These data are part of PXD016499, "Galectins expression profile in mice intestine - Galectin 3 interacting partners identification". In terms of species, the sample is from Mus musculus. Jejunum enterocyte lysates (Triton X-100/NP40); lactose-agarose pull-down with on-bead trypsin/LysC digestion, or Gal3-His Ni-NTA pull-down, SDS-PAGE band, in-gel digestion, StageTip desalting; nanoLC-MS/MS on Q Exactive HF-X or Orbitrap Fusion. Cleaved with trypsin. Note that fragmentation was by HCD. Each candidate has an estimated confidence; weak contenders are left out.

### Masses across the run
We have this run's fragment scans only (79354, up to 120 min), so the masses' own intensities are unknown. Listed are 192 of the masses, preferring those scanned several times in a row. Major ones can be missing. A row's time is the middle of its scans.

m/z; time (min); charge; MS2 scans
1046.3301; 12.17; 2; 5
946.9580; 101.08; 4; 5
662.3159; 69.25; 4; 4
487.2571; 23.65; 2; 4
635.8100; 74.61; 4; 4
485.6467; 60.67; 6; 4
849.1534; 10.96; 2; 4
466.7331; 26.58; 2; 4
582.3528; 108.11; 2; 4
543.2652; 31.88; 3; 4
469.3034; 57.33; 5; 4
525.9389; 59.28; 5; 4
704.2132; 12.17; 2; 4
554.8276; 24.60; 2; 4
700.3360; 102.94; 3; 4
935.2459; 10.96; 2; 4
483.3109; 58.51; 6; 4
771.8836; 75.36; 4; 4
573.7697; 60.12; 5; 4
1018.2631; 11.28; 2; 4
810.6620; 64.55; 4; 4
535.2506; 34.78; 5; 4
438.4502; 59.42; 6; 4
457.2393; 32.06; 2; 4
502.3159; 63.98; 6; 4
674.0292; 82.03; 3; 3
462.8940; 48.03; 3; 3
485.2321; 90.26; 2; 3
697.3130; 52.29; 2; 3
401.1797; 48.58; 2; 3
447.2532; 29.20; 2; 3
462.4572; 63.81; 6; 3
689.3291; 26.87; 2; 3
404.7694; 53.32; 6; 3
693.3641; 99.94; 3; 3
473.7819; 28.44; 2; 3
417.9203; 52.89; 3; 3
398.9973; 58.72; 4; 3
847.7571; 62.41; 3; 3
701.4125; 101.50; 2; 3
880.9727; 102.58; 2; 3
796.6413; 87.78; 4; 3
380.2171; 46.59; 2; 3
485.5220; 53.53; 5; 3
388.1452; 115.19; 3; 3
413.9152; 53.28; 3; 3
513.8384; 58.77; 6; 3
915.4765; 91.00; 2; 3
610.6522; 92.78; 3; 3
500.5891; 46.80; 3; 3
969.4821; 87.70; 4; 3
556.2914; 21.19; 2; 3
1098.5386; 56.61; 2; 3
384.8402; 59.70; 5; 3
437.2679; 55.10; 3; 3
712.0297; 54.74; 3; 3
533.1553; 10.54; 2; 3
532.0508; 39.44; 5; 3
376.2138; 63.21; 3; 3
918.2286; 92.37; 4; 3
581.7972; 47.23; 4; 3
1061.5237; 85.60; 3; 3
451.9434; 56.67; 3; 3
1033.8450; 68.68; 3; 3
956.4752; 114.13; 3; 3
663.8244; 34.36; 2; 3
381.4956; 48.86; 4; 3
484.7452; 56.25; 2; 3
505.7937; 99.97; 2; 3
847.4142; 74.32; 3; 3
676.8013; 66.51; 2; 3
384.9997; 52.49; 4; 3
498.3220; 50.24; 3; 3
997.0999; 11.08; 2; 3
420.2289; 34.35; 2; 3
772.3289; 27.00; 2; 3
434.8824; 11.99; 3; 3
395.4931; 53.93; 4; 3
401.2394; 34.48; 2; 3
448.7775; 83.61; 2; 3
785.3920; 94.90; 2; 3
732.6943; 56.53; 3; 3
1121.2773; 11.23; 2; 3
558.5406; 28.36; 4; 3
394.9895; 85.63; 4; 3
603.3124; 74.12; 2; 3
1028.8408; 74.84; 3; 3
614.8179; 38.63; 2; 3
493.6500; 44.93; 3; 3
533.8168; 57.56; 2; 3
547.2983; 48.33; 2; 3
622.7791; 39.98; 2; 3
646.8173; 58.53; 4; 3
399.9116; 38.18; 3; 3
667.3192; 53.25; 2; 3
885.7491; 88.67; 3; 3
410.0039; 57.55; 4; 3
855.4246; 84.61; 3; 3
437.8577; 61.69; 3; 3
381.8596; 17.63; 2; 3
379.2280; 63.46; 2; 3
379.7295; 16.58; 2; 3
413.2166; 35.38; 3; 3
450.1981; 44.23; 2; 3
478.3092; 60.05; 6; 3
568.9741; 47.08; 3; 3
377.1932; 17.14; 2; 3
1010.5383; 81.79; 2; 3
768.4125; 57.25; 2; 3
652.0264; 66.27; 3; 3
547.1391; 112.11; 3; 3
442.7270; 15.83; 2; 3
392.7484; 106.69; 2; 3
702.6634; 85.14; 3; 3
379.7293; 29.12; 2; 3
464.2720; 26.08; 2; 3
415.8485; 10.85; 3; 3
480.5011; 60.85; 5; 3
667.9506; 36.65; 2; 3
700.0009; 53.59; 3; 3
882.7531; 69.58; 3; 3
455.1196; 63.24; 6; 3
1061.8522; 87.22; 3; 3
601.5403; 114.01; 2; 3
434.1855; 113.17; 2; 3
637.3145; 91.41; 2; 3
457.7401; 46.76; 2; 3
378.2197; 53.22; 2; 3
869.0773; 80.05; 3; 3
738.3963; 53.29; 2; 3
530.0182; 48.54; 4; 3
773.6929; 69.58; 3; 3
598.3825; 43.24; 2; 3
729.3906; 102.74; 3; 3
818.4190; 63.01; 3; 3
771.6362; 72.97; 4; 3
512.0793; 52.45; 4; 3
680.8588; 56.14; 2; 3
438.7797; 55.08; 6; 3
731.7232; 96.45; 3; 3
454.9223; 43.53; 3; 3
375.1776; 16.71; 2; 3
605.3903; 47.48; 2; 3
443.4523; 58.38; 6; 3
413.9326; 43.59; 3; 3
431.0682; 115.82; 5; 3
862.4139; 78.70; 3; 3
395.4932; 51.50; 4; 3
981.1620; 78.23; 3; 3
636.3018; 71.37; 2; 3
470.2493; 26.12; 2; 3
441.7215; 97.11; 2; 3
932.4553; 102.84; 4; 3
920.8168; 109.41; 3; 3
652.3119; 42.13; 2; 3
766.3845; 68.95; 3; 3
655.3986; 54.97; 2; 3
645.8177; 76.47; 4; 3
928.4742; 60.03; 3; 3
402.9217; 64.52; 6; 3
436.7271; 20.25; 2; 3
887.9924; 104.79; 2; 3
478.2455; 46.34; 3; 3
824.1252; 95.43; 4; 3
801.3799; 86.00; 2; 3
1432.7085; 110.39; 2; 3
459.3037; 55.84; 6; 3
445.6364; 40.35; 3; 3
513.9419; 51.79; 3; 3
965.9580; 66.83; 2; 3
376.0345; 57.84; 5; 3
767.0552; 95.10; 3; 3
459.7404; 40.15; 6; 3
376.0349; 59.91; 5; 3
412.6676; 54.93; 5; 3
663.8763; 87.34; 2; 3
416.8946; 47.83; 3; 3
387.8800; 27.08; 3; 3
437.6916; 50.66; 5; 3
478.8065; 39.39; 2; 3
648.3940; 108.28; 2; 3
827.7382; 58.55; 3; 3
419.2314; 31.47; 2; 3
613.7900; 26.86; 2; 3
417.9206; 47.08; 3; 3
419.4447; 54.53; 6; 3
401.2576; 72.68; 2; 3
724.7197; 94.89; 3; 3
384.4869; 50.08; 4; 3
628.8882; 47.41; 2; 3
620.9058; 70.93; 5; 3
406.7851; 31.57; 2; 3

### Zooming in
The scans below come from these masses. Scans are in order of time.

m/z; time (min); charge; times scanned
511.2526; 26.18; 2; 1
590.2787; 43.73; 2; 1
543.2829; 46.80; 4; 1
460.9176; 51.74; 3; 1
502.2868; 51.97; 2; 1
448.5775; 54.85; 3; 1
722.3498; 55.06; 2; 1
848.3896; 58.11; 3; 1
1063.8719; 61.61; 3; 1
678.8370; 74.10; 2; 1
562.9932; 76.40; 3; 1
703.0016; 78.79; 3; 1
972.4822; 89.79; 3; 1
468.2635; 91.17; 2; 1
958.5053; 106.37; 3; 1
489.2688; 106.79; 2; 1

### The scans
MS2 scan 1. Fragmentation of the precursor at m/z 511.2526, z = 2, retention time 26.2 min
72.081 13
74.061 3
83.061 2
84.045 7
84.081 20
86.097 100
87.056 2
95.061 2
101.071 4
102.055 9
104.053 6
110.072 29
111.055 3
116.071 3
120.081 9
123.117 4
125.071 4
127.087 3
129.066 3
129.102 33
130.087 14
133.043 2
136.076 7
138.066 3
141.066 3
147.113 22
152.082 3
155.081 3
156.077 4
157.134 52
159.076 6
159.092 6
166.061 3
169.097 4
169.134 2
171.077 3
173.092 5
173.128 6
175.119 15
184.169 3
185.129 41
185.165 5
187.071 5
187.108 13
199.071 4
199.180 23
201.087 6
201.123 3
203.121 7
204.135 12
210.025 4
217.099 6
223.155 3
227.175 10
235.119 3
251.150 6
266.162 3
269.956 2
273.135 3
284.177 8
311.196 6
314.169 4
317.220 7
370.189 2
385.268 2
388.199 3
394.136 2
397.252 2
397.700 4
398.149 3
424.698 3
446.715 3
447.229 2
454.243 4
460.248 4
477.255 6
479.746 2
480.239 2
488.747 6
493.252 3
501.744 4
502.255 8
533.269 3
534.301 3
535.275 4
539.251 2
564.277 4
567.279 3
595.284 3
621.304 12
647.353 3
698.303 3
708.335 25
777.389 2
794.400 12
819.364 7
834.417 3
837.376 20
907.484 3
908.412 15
Peaks accounted for: 147.113 is y1, 204.135 is y2, 317.220 is y3, 477.255 is y4, 564.277 is y5, 621.304 is y6, 708.335 is y7, 837.376 is y8, 908.412 is y9, 185.129 is b2, 314.169 is b3, 129.102 is y1-H2O, 130.087 is y1-NH3, 187.108 is y2-NH3, 819.364 is y8-H2O, 157.134 is a2, 502.255 is parent-H2O++, 173.092 is int(AE-CO), 201.087 is int(AE), 84.045 is E-H2O immonium, 84.081 is K-NH3 immonium, 86.097 is L/I immonium, 102.055 is E immonium, 133.043 is C(cam) immonium
Call: LAESGSC[Carbamidomethyl]LGK (0.99)

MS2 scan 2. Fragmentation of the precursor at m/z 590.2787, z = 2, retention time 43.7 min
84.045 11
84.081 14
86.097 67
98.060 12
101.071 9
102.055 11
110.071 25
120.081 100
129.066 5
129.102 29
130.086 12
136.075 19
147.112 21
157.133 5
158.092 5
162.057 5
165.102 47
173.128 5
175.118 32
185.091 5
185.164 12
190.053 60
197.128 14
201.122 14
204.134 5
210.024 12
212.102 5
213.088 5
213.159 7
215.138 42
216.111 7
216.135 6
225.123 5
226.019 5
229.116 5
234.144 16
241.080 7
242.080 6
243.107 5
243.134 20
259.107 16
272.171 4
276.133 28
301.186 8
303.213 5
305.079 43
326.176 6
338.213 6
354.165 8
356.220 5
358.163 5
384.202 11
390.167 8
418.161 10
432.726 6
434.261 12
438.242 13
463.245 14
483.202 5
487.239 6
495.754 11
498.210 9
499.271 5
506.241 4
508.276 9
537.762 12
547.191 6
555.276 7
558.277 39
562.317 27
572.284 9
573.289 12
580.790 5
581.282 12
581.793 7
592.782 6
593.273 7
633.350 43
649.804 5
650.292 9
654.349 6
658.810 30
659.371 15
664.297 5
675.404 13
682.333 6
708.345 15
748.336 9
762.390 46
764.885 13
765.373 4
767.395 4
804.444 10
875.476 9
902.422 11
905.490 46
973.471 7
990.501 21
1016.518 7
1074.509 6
Peaks accounted for: 175.118 is y1, 303.213 is y2, 463.245 is y3, 562.317 is y4, 633.350 is y5, 762.390 is y6, 875.476 is y7, 438.242 is y7++, 990.501 is y8, 495.754 is y8++, 190.053 is b1, 305.079 is b2, 418.161 is b3, 158.092 is y1-NH3, 973.471 is y8-NH3, 487.239 is y8-NH3++, 241.080 is b2-CH4SO, 354.165 is b3-CH4SO, 162.057 is a1, 390.167 is a3, 558.277 is parent-CH4SO++, 358.163 is int(DLE), 84.045 is E-H2O immonium, 84.081 is K-NH3 immonium, 86.097 is L/I immonium, 102.055 is E immonium
Call: [Acetyl]-M[Oxidation]DLEAVC[Carbamidomethyl]KR (0.99)

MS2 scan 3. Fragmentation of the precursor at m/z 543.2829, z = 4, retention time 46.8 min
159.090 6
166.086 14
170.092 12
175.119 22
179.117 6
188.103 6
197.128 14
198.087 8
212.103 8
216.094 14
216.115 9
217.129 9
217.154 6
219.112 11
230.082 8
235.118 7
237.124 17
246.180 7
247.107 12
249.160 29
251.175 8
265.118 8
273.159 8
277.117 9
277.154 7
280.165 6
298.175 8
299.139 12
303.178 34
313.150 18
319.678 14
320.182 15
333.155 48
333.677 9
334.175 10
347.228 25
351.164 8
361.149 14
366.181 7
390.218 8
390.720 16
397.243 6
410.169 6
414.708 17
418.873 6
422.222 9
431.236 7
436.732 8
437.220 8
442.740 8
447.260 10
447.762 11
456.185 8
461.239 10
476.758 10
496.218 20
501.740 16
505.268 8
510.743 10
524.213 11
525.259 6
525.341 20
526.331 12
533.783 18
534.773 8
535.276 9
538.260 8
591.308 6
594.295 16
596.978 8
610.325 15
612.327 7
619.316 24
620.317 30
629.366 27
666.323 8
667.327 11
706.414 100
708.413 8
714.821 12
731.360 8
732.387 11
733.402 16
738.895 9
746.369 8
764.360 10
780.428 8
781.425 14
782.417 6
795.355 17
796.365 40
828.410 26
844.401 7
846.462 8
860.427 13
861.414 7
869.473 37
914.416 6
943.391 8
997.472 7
Peaks accounted for: 175.119 is y1, 303.178 is y2, 746.369 is y6, 860.427 is y7, 997.472 is y8, 612.327 is y10++, 667.327 is y17+++, 334.175 is b2, 431.236 is b3, 738.895 is y13-H2O++
Call: [Carbamidomethyl]-LYPNMTAVLLHNSQLDQR (0.30) / LYPNM[Carbamidomethyl]TAVLLHNSQLDQR (0.05) / something else (0.65)

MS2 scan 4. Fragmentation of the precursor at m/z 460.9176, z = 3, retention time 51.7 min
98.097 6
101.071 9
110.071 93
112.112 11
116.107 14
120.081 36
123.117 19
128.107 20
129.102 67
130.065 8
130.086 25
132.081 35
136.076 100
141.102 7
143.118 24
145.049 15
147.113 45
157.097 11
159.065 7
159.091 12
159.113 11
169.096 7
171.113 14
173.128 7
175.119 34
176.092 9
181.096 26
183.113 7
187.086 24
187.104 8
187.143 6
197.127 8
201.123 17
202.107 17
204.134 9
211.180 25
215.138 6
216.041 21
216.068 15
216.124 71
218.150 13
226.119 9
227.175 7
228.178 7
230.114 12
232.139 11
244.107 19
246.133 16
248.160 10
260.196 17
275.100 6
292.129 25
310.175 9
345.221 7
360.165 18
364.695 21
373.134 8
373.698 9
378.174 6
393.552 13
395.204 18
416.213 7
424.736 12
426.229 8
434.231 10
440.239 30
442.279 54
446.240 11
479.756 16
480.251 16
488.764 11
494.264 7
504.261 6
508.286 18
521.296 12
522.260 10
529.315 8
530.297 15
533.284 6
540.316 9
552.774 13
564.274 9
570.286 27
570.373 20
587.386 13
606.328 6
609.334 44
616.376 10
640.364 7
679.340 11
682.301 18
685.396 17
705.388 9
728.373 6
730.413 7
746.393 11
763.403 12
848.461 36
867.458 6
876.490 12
Peaks accounted for: 175.119 is y1, 232.139 is y2, 395.204 is y3, 508.286 is y4, 609.334 is y5, 746.393 is y6, 373.698 is y6++, 530.297 is y9++, 522.260 is b5, 378.174 is y3-NH3, 246.133 is y4-NH3++, 728.373 is y6-H2O, 364.695 is y6-H2O++, 521.296 is y9-H2O++, 504.261 is b5-H2O, 157.097 is a2, 110.071 is H immonium, 136.076 is Y immonium
Call: [Delta:H(2)C(2)]-TGHSLLHTLYGR (0.75) / something else (0.25)

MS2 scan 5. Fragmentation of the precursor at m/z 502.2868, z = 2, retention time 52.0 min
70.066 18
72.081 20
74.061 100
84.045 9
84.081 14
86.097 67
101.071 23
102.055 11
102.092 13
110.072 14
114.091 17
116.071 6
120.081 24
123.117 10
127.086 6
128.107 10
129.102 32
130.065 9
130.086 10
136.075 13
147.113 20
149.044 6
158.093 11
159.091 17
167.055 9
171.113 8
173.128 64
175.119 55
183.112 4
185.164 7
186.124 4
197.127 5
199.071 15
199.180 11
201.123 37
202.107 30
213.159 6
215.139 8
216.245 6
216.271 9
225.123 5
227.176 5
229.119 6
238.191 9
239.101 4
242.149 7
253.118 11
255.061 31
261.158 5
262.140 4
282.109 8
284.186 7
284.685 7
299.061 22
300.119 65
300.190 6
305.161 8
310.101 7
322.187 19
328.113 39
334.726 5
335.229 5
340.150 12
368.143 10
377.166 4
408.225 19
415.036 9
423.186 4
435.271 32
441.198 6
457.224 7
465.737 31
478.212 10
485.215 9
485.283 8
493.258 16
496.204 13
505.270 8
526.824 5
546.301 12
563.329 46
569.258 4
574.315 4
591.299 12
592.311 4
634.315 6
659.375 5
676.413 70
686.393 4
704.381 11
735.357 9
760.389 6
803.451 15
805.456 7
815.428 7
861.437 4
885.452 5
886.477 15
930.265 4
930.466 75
Peaks accounted for: 147.113 is y1, 262.140 is y2, 377.166 is y3, 478.212 is y4, 591.299 is y5, 704.381 is y6, 803.451 is y7, 201.123 is b2, 300.190 is b3, 129.102 is y1-H2O, 130.086 is y1-NH3, 183.112 is b2-H2O, 74.061 is a1, 173.128 is a2, 72.081 is V immonium, 84.081 is K-NH3 immonium, 86.097 is L/I immonium
Call: TVVLLTDDK (0.99)

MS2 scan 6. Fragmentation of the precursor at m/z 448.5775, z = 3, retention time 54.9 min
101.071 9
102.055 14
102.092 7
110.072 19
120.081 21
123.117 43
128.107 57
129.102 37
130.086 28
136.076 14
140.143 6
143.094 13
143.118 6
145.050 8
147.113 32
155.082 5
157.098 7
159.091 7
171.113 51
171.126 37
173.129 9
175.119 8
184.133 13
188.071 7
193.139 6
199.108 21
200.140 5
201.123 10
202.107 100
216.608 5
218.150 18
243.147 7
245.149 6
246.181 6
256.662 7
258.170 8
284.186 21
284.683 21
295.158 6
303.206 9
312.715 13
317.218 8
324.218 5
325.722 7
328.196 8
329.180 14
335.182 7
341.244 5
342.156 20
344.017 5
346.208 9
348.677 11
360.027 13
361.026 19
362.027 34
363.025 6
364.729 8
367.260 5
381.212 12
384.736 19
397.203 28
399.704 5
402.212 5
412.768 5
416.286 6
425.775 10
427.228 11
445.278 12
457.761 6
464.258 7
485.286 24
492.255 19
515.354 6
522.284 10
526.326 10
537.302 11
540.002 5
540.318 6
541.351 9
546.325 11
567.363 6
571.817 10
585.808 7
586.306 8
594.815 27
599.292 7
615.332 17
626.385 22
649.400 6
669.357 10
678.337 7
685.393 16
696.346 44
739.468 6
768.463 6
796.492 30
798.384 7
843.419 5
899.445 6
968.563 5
Peaks accounted for: 147.113 is y1, 317.218 is y3, 416.286 is y4, 157.098 is b2, 669.357 is b7, 130.086 is y1-NH3, 329.180 is y7-H2O++, 585.808 is y12-NH3++, 129.102 is a2, 243.147 is a3, 586.306 is y12-NH3++ isotope
Call: GVNPTSIDSGVIGK (0.85) / something else (0.15)

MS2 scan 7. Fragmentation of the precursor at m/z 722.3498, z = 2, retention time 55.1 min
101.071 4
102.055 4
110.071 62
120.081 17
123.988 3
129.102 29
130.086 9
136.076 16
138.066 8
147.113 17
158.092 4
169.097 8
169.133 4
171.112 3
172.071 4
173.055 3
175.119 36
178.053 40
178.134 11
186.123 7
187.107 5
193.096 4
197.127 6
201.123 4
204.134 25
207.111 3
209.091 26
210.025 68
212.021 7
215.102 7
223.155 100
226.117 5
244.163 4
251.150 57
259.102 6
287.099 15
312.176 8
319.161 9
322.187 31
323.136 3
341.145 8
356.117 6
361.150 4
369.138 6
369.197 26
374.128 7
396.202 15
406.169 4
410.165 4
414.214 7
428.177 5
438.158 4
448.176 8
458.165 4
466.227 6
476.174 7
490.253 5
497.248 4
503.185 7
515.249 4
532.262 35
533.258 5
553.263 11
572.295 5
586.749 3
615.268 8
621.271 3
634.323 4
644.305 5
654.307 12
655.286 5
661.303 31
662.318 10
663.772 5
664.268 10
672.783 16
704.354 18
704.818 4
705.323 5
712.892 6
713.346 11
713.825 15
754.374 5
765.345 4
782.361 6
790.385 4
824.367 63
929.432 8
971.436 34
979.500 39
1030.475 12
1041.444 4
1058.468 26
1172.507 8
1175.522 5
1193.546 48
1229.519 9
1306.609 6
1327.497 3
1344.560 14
Peaks accounted for: 147.113 is y1, 204.134 is y2, 319.161 is y3, 466.227 is y4, 553.263 is y5, 654.307 is y6, 782.361 is y7, 929.432 is y8, 1030.475 is y9, 1193.546 is y10, 1306.609 is y11, 251.150 is b2, 414.214 is b3, 662.318 is b5, 790.385 is b6, 129.102 is y1-H2O, 130.086 is y1-NH3, 186.123 is y2-H2O, 187.107 is y2-NH3, 765.345 is y7-NH3, 1175.522 is y10-H2O, 396.202 is b3-H2O, 497.248 is b4-H2O, 223.155 is a2, 713.346 is parent-H2O++, 713.825 is parent-NH3++, 101.071 is Q immonium, 110.071 is H immonium, 120.081 is F immonium, 136.076 is Y immonium
Call: HIYTFQTSFDGK (0.99)

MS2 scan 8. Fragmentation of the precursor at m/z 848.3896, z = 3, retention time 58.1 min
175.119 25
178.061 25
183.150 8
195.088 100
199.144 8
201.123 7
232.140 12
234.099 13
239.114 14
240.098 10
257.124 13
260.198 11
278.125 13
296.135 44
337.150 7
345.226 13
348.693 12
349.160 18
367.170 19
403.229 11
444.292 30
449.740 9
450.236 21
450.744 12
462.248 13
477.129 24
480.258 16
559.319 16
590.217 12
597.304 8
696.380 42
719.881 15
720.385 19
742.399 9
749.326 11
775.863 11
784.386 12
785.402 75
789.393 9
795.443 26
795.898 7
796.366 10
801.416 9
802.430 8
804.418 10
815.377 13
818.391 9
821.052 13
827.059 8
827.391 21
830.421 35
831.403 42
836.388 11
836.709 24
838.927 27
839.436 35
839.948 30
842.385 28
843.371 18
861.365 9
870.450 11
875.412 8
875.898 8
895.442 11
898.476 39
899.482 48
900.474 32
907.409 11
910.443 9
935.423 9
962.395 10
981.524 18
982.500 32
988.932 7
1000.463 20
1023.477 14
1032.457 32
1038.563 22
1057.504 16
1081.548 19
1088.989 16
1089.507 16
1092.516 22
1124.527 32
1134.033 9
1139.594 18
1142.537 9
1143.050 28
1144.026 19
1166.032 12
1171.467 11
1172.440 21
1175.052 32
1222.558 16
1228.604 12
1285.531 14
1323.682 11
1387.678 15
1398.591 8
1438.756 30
Peaks accounted for: 175.119 is y1, 232.140 is y2, 345.226 is y3, 444.292 is y4, 559.319 is y5, 696.380 is y6, 348.693 is y6++, 795.443 is y7, 981.524 is y8, 1139.594 is y10, 1387.678 is y12, 827.391 is y14++, 907.409 is y15++, 988.932 is y16++, 1032.457 is y17++, 1088.989 is y18++, 1124.527 is y19++, 195.088 is b2, 296.135 is b3, 367.170 is b4, 480.258 is b5, 1323.682 is y12-CH4SO, 818.391 is y14-H2O++, 875.412 is y15-CH4SO++, 1000.463 is y17-CH4SO++, 1092.516 is y19-CH4SO++, 1166.032 is y20-H2O++, 278.125 is b3-H2O, 349.160 is b4-H2O, 462.248 is b5-H2O, 827.059 is parent-CH4SO+++, 842.385 is parent-H2O+++
Call: GHTAISYC[Carbamidomethyl]HETM[Oxidation]TGWVHDVLGR (0.99)

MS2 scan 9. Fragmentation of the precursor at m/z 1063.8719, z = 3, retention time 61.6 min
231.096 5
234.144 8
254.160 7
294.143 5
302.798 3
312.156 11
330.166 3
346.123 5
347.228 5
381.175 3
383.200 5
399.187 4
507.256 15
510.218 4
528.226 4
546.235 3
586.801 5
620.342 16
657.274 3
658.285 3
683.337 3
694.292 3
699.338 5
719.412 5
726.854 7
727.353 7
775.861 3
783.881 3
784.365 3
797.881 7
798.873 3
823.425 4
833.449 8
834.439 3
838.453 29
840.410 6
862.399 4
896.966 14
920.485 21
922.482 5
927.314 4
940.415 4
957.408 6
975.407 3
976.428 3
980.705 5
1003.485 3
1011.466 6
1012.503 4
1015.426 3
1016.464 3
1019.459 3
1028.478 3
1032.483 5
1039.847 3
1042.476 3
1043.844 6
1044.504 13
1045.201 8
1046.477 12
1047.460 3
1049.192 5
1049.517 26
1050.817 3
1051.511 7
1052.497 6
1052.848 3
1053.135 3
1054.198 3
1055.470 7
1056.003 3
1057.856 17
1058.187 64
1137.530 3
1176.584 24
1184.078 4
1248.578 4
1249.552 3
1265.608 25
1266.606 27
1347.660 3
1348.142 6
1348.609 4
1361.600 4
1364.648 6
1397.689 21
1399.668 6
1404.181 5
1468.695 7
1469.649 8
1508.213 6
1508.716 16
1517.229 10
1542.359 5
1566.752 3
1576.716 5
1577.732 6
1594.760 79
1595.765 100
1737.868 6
Peaks accounted for: 838.453 is y7, 1397.689 is y12, 699.338 is y12++, 1737.868 is y15, 1184.078 is y20++, 1248.578 is y21++, 1347.660 is y23++, 1404.181 is y24++, 1468.695 is y25++, 1517.229 is y26++, 254.160 is b2, 383.200 is b3, 823.425 is b7, 726.854 is b12++, 1566.752 is b13, 783.881 is b13++, 840.410 is b14++, 896.966 is b15++, 1176.584 is b20++, 1508.213 is b26++, 1508.716 is y26-NH3++, 1399.668 is b24-NH3++, 1057.856 is parent-H2O+++, 1058.187 is parent-NH3+++, 312.156 is int(PDV), 399.187 is int(SPDV), 727.353 is b12++ isotope
Call: RPEIPTEQSREENLIPYSPDVQVHAER (0.90)

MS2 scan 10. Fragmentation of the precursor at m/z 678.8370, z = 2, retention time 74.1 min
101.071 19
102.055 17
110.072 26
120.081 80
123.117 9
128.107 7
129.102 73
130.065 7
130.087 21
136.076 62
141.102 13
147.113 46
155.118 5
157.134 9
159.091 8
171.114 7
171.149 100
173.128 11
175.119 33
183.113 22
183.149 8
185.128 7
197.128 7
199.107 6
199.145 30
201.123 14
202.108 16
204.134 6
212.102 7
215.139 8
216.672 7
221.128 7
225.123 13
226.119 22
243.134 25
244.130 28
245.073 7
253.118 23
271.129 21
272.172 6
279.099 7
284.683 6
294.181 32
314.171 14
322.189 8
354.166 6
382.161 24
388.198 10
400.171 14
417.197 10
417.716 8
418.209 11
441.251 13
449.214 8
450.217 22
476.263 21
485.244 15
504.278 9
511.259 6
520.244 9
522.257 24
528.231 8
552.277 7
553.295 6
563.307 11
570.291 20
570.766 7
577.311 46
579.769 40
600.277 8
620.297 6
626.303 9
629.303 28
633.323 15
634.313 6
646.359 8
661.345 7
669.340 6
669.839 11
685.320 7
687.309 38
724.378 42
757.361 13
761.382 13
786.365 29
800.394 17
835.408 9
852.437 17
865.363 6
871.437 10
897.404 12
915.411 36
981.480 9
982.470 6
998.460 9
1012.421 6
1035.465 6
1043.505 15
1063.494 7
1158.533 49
Peaks accounted for: 147.113 is y1, 294.181 is y2, 441.251 is y3, 570.291 is y4, 685.320 is y5, 786.365 is y6, 915.411 is y7, 1043.505 is y8, 522.257 is y8++, 1158.533 is y9, 579.769 is y9++, 629.303 is y10++, 199.145 is b2, 314.171 is b3, 1063.494 is b9, 129.102 is y1-H2O, 130.087 is y1-NH3, 552.277 is y4-H2O, 897.404 is y7-H2O, 570.766 is y9-H2O++, 620.297 is y10-H2O++, 553.295 is b5-H2O, 171.149 is a2, 669.839 is parent-H2O++, 102.055 is E immonium, 120.081 is F immonium
Call: VVDKETDEFFK (0.99)

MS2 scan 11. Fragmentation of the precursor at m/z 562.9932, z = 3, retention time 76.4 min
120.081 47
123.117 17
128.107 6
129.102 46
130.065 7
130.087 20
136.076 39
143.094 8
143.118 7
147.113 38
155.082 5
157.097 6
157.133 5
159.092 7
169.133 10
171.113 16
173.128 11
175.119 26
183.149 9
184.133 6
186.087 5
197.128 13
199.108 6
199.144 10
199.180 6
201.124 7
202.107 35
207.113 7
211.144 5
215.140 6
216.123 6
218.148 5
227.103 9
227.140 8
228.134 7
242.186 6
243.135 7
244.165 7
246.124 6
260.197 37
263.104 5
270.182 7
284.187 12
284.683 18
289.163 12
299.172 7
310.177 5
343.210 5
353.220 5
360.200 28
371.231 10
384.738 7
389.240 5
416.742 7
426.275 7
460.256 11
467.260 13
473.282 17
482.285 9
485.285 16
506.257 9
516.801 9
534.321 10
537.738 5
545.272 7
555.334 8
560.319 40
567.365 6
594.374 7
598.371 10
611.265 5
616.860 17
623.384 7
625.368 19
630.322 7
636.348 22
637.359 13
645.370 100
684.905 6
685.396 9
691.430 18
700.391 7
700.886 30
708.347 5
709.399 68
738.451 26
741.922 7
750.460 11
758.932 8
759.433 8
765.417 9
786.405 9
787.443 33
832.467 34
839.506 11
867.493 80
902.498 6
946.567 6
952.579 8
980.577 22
Peaks accounted for: 175.119 is y1, 343.210 is y3, 416.742 is y7++, 460.256 is y8++, 516.801 is y9++, 560.319 is y10++, 616.860 is y11++, 645.370 is y12++, 709.399 is y13++, 758.932 is y14++, 787.443 is y15++, 171.113 is b2, 270.182 is b3, 482.285 is y4-NH3, 700.391 is y13-H2O++, 700.886 is y13-NH3++, 637.359 is b7-H2O, 750.460 is b8-H2O, 143.118 is a2, 242.186 is a3, 299.172 is int(QGL), 371.231 is int(GLSI), 136.076 is Y immonium, 759.433 is y14++ isotope
Call: LGVQGLSISGYLRPAR (0.99)

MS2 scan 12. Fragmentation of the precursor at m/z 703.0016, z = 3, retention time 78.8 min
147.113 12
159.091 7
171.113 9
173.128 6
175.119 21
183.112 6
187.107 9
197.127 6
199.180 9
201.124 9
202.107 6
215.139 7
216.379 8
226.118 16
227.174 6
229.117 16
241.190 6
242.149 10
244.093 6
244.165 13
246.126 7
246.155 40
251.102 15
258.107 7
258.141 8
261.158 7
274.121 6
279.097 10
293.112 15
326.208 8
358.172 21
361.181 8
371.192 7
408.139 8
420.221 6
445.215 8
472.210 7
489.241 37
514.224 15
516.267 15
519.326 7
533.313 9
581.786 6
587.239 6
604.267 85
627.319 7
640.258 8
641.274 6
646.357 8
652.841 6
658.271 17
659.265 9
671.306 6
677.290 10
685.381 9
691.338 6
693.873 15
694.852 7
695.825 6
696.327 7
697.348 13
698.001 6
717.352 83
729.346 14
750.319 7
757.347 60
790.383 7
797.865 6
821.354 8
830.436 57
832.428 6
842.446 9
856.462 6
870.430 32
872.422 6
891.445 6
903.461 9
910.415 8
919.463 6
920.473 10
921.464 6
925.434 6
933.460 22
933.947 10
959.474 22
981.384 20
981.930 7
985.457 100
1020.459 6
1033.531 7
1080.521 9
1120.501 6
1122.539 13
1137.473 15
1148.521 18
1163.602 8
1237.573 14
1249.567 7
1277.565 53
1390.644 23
Peaks accounted for: 175.119 is y1, 246.155 is y2, 361.181 is y3, 489.241 is y4, 604.267 is y5, 717.352 is y6, 830.436 is y7, 959.474 is y8, 1122.539 is y9, 1237.573 is y10, 514.224 is b4, 658.271 is b6, 757.347 is b7, 870.430 is b8, 985.457 is b9, 1148.521 is b10, 1277.565 is b11, 1390.644 is b12, 695.825 is b12++, 472.210 is y4-NH3, 587.239 is y5-NH3, 910.415 is y16-H2O++, 1249.567 is a11, 187.107 is int(SV), 199.180 is int(LI-CO), 201.124 is int(ID-CO), 227.174 is int(LI), 229.117 is int(ID), 244.093 is int(DQ), 251.102 is int(DY-CO), 279.097 is int(DY), 293.112 is int(YE), 408.139 is int(DYE), 696.327 is b12++ isotope
Call: [Acetyl]-RAEDGSVIDYELIDQDAR (0.40) / something else (0.60)

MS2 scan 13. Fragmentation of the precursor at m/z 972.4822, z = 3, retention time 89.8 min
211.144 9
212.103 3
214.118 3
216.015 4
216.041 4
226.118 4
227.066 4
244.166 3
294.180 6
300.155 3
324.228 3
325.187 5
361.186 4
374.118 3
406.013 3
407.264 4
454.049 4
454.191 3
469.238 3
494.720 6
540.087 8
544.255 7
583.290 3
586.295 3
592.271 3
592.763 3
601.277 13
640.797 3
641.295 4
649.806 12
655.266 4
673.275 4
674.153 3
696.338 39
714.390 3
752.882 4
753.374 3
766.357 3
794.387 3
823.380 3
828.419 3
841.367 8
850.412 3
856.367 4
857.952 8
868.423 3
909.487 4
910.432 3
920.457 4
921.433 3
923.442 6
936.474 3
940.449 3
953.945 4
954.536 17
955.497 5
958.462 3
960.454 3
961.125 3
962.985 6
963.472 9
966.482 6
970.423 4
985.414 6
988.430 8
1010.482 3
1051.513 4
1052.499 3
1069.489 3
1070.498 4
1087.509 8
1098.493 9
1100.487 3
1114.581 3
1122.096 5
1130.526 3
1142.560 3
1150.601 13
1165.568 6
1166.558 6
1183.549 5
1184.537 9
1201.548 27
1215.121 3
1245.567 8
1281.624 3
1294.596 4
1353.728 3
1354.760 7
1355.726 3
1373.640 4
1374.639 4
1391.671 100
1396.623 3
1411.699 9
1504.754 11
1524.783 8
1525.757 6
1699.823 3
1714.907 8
Peaks accounted for: 294.180 is y2, 407.264 is y3, 794.387 is y6, 923.442 is y7, 1051.513 is y8, 1165.568 is y9, 583.290 is y9++, 1294.596 is y10, 1391.671 is y11, 696.338 is y11++, 1504.754 is y12, 752.882 is y12++, 1714.907 is y14, 857.952 is y14++, 1122.096 is y19++, 1150.601 is y20++, 374.118 is b3, 673.275 is b6, 841.367 is b8, 988.430 is b9, 494.720 is b9++, 1087.509 is b10, 544.255 is b10++, 1201.548 is b11, 601.277 is b11++, 649.806 is b12++, 1411.699 is b13, 1524.783 is b14, 1373.640 is y11-H2O, 1374.639 is y11-NH3, 955.497 is y16-H2O++, 227.066 is b2-H2O, 655.266 is b6-H2O, 970.423 is b9-H2O, 1069.489 is b10-H2O, 1070.498 is b10-NH3, 1183.549 is b11-H2O, 1184.537 is b11-NH3, 592.271 is b11-H2O++, 592.763 is b11-NH3++, 640.797 is b12-H2O++, 641.295 is b12-NH3++, 966.482 is parent-H2O+++, 211.144 is int(PL), 212.103 is int(NP), 214.118 is int(VN), 226.118 is int(GPA), 324.228 is int(PLI), 325.187 is int(NPL), 361.186 is int(FVN), 469.238 is int(PENK)
Call: [Acetyl]-DSENKGPAFVNPLIPENKEEEELFK (0.75) / something else (0.25)

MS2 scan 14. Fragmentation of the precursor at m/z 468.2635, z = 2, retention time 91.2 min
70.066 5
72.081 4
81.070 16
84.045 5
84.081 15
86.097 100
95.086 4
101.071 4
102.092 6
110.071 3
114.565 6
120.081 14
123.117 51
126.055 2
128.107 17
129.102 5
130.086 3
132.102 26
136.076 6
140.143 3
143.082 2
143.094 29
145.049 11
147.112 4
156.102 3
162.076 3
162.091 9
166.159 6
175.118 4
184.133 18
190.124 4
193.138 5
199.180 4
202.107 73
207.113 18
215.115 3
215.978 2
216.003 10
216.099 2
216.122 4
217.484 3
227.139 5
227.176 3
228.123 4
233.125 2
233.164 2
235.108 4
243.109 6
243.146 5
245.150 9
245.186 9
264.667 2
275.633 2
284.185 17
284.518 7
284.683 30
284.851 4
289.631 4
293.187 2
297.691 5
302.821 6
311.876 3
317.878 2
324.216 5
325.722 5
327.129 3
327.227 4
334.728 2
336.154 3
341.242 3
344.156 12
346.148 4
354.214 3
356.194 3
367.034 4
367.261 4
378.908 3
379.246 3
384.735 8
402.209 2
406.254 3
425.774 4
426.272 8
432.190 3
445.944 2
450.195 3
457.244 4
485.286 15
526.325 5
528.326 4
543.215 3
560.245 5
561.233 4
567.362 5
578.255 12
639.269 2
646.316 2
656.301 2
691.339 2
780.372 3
Peaks accounted for: 132.102 is y1, 245.186 is y2, 235.108 is b2, 336.154 is b3, 450.195 is b4, 578.255 is b5, 691.339 is b6, 227.176 is y2-H2O, 432.190 is b4-H2O, 560.245 is b5-H2O, 561.233 is b5-NH3, 207.113 is a2, 344.156 is int(TNQ), 356.194 is int(NQI), 84.045 is Q-NH3 immonium, 86.097 is L/I immonium, 101.071 is Q immonium, 120.081 is F immonium
Call: SFTNQIIL (0.99)

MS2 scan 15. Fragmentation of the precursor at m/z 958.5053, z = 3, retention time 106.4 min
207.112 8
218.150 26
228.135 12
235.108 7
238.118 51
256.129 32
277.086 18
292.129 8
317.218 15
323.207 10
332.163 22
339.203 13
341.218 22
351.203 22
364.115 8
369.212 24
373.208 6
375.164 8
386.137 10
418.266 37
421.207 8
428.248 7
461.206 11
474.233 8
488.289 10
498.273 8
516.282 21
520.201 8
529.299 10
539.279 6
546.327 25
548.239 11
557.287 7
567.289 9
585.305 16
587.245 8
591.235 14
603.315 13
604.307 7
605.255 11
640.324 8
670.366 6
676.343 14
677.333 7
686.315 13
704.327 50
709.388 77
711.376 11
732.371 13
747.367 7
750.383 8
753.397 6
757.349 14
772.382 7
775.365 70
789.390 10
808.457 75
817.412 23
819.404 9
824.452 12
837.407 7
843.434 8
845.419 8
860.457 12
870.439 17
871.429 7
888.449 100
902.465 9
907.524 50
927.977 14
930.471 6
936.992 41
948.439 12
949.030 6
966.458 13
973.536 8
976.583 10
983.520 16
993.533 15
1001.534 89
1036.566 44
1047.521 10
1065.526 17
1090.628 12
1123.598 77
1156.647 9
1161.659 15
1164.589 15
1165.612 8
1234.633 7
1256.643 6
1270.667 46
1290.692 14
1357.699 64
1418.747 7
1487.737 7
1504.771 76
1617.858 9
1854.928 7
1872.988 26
Peaks accounted for: 218.150 is y2, 317.218 is y3, 418.266 is y4, 546.327 is y5, 709.388 is y6, 808.457 is y7, 907.524 is y8, 1036.566 is y9, 1123.598 is y10, 1270.667 is y11, 1357.699 is y12, 1504.771 is y13, 1617.858 is y14, 1872.988 is y17, 936.992 is y17++, 993.533 is y18++, 332.163 is b3, 461.206 is b4, 548.239 is b5, 605.255 is b6, 704.327 is b7, 775.365 is b8, 888.449 is b9, 1001.534 is b10, 1256.643 is b13, 529.299 is y5-NH3, 1487.737 is y13-NH3, 927.977 is y17-H2O++, 587.245 is b6-H2O, 686.315 is b7-H2O, 757.349 is b8-H2O, 824.452 is b9-CH4SO, 870.439 is b9-H2O, 983.520 is b10-H2O, 747.367 is a8, 860.457 is a9, 973.536 is a10, 207.112 is int(FS-CO), 228.135 is int(GVA), 235.108 is int(FS), 238.118 is int(PGT-H2O), 256.129 is int(PGT), 277.086 is int(M[Oxidation]E), 292.129 is int(YQ), 341.218 is int(GVAL), 364.115 is int(M[Oxidation]ES), 369.212 is int(LPGT), 516.282 is int(PGTIF), 603.315 is int(PGTIFS)
Call: AIM[Oxidation]ESGVALLPGTIFSFSEVVYQTVAK (0.99)

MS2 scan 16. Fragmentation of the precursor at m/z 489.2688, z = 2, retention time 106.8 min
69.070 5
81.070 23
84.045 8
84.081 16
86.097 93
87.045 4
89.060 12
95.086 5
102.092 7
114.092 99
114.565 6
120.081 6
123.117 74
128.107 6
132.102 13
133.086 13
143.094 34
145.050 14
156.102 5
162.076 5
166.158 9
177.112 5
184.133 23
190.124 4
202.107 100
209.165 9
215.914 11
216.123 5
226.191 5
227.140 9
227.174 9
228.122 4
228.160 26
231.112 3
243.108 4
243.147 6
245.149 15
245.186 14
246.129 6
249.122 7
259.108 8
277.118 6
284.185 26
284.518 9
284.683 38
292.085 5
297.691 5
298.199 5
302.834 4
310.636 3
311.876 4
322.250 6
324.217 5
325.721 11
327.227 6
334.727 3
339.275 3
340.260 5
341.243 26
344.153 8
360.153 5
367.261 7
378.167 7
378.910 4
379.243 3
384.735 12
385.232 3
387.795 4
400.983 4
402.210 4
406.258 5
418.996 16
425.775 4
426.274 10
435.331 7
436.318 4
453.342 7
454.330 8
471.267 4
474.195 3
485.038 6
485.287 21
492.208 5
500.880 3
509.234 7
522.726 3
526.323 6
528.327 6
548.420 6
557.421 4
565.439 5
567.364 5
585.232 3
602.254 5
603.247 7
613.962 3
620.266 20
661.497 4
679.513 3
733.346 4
Compared with scan 14, this peptide measures about 42.01 Da heavier. The peaks in common include that scan's y1 and y2. Shifted by that mass: scan 14's b2 to 277.118, b3 to 378.167, b4 to 492.208, b5 to 620.266, b6 to 733.346.
Peaks accounted for: 132.102 is y1, 245.186 is y2, 277.118 is b2, 378.167 is b3, 492.208 is b4, 620.266 is b5, 733.346 is b6, 114.092 is y1-H2O, 227.174 is y2-H2O, 340.260 is y3-H2O, 259.108 is b2-H2O, 360.153 is b3-H2O, 474.195 is b4-H2O, 602.254 is b5-H2O, 249.122 is a2, 84.045 is Q-NH3 immonium, 86.097 is L/I immonium, 120.081 is F immonium
Call: [Acetyl]-SFTNQIIL (0.75) / something else (0.25)

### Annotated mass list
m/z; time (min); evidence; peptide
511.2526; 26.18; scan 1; LAESGSC[Carbamidomethyl]LGK
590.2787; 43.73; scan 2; [Acetyl]-M[Oxidation]DLEAVC[Carbamidomethyl]KR
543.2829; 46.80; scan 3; [Carbamidomethyl]-LYPNMTAVLLHNSQLDQR (only a guess)
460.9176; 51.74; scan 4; [Delta:H(2)C(2)]-TGHSLLHTLYGR (uncertain)
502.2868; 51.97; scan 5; TVVLLTDDK
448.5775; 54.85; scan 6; GVNPTSIDSGVIGK
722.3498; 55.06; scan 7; HIYTFQTSFDGK
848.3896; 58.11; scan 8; GHTAISYC[Carbamidomethyl]HETM[Oxidation]TGWVHDVLGR
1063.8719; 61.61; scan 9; RPEIPTEQSREENLIPYSPDVQVHAER
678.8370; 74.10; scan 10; VVDKETDEFFK
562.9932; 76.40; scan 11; LGVQGLSISGYLRPAR
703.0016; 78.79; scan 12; [Acetyl]-RAEDGSVIDYELIDQDAR (only a guess)
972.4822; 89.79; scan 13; [Acetyl]-DSENKGPAFVNPLIPENKEEEELFK (uncertain)
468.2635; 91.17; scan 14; SFTNQIIL
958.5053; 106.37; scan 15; AIM[Oxidation]ESGVALLPGTIFSFSEVVYQTVAK
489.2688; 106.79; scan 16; [Acetyl]-SFTNQIIL (uncertain)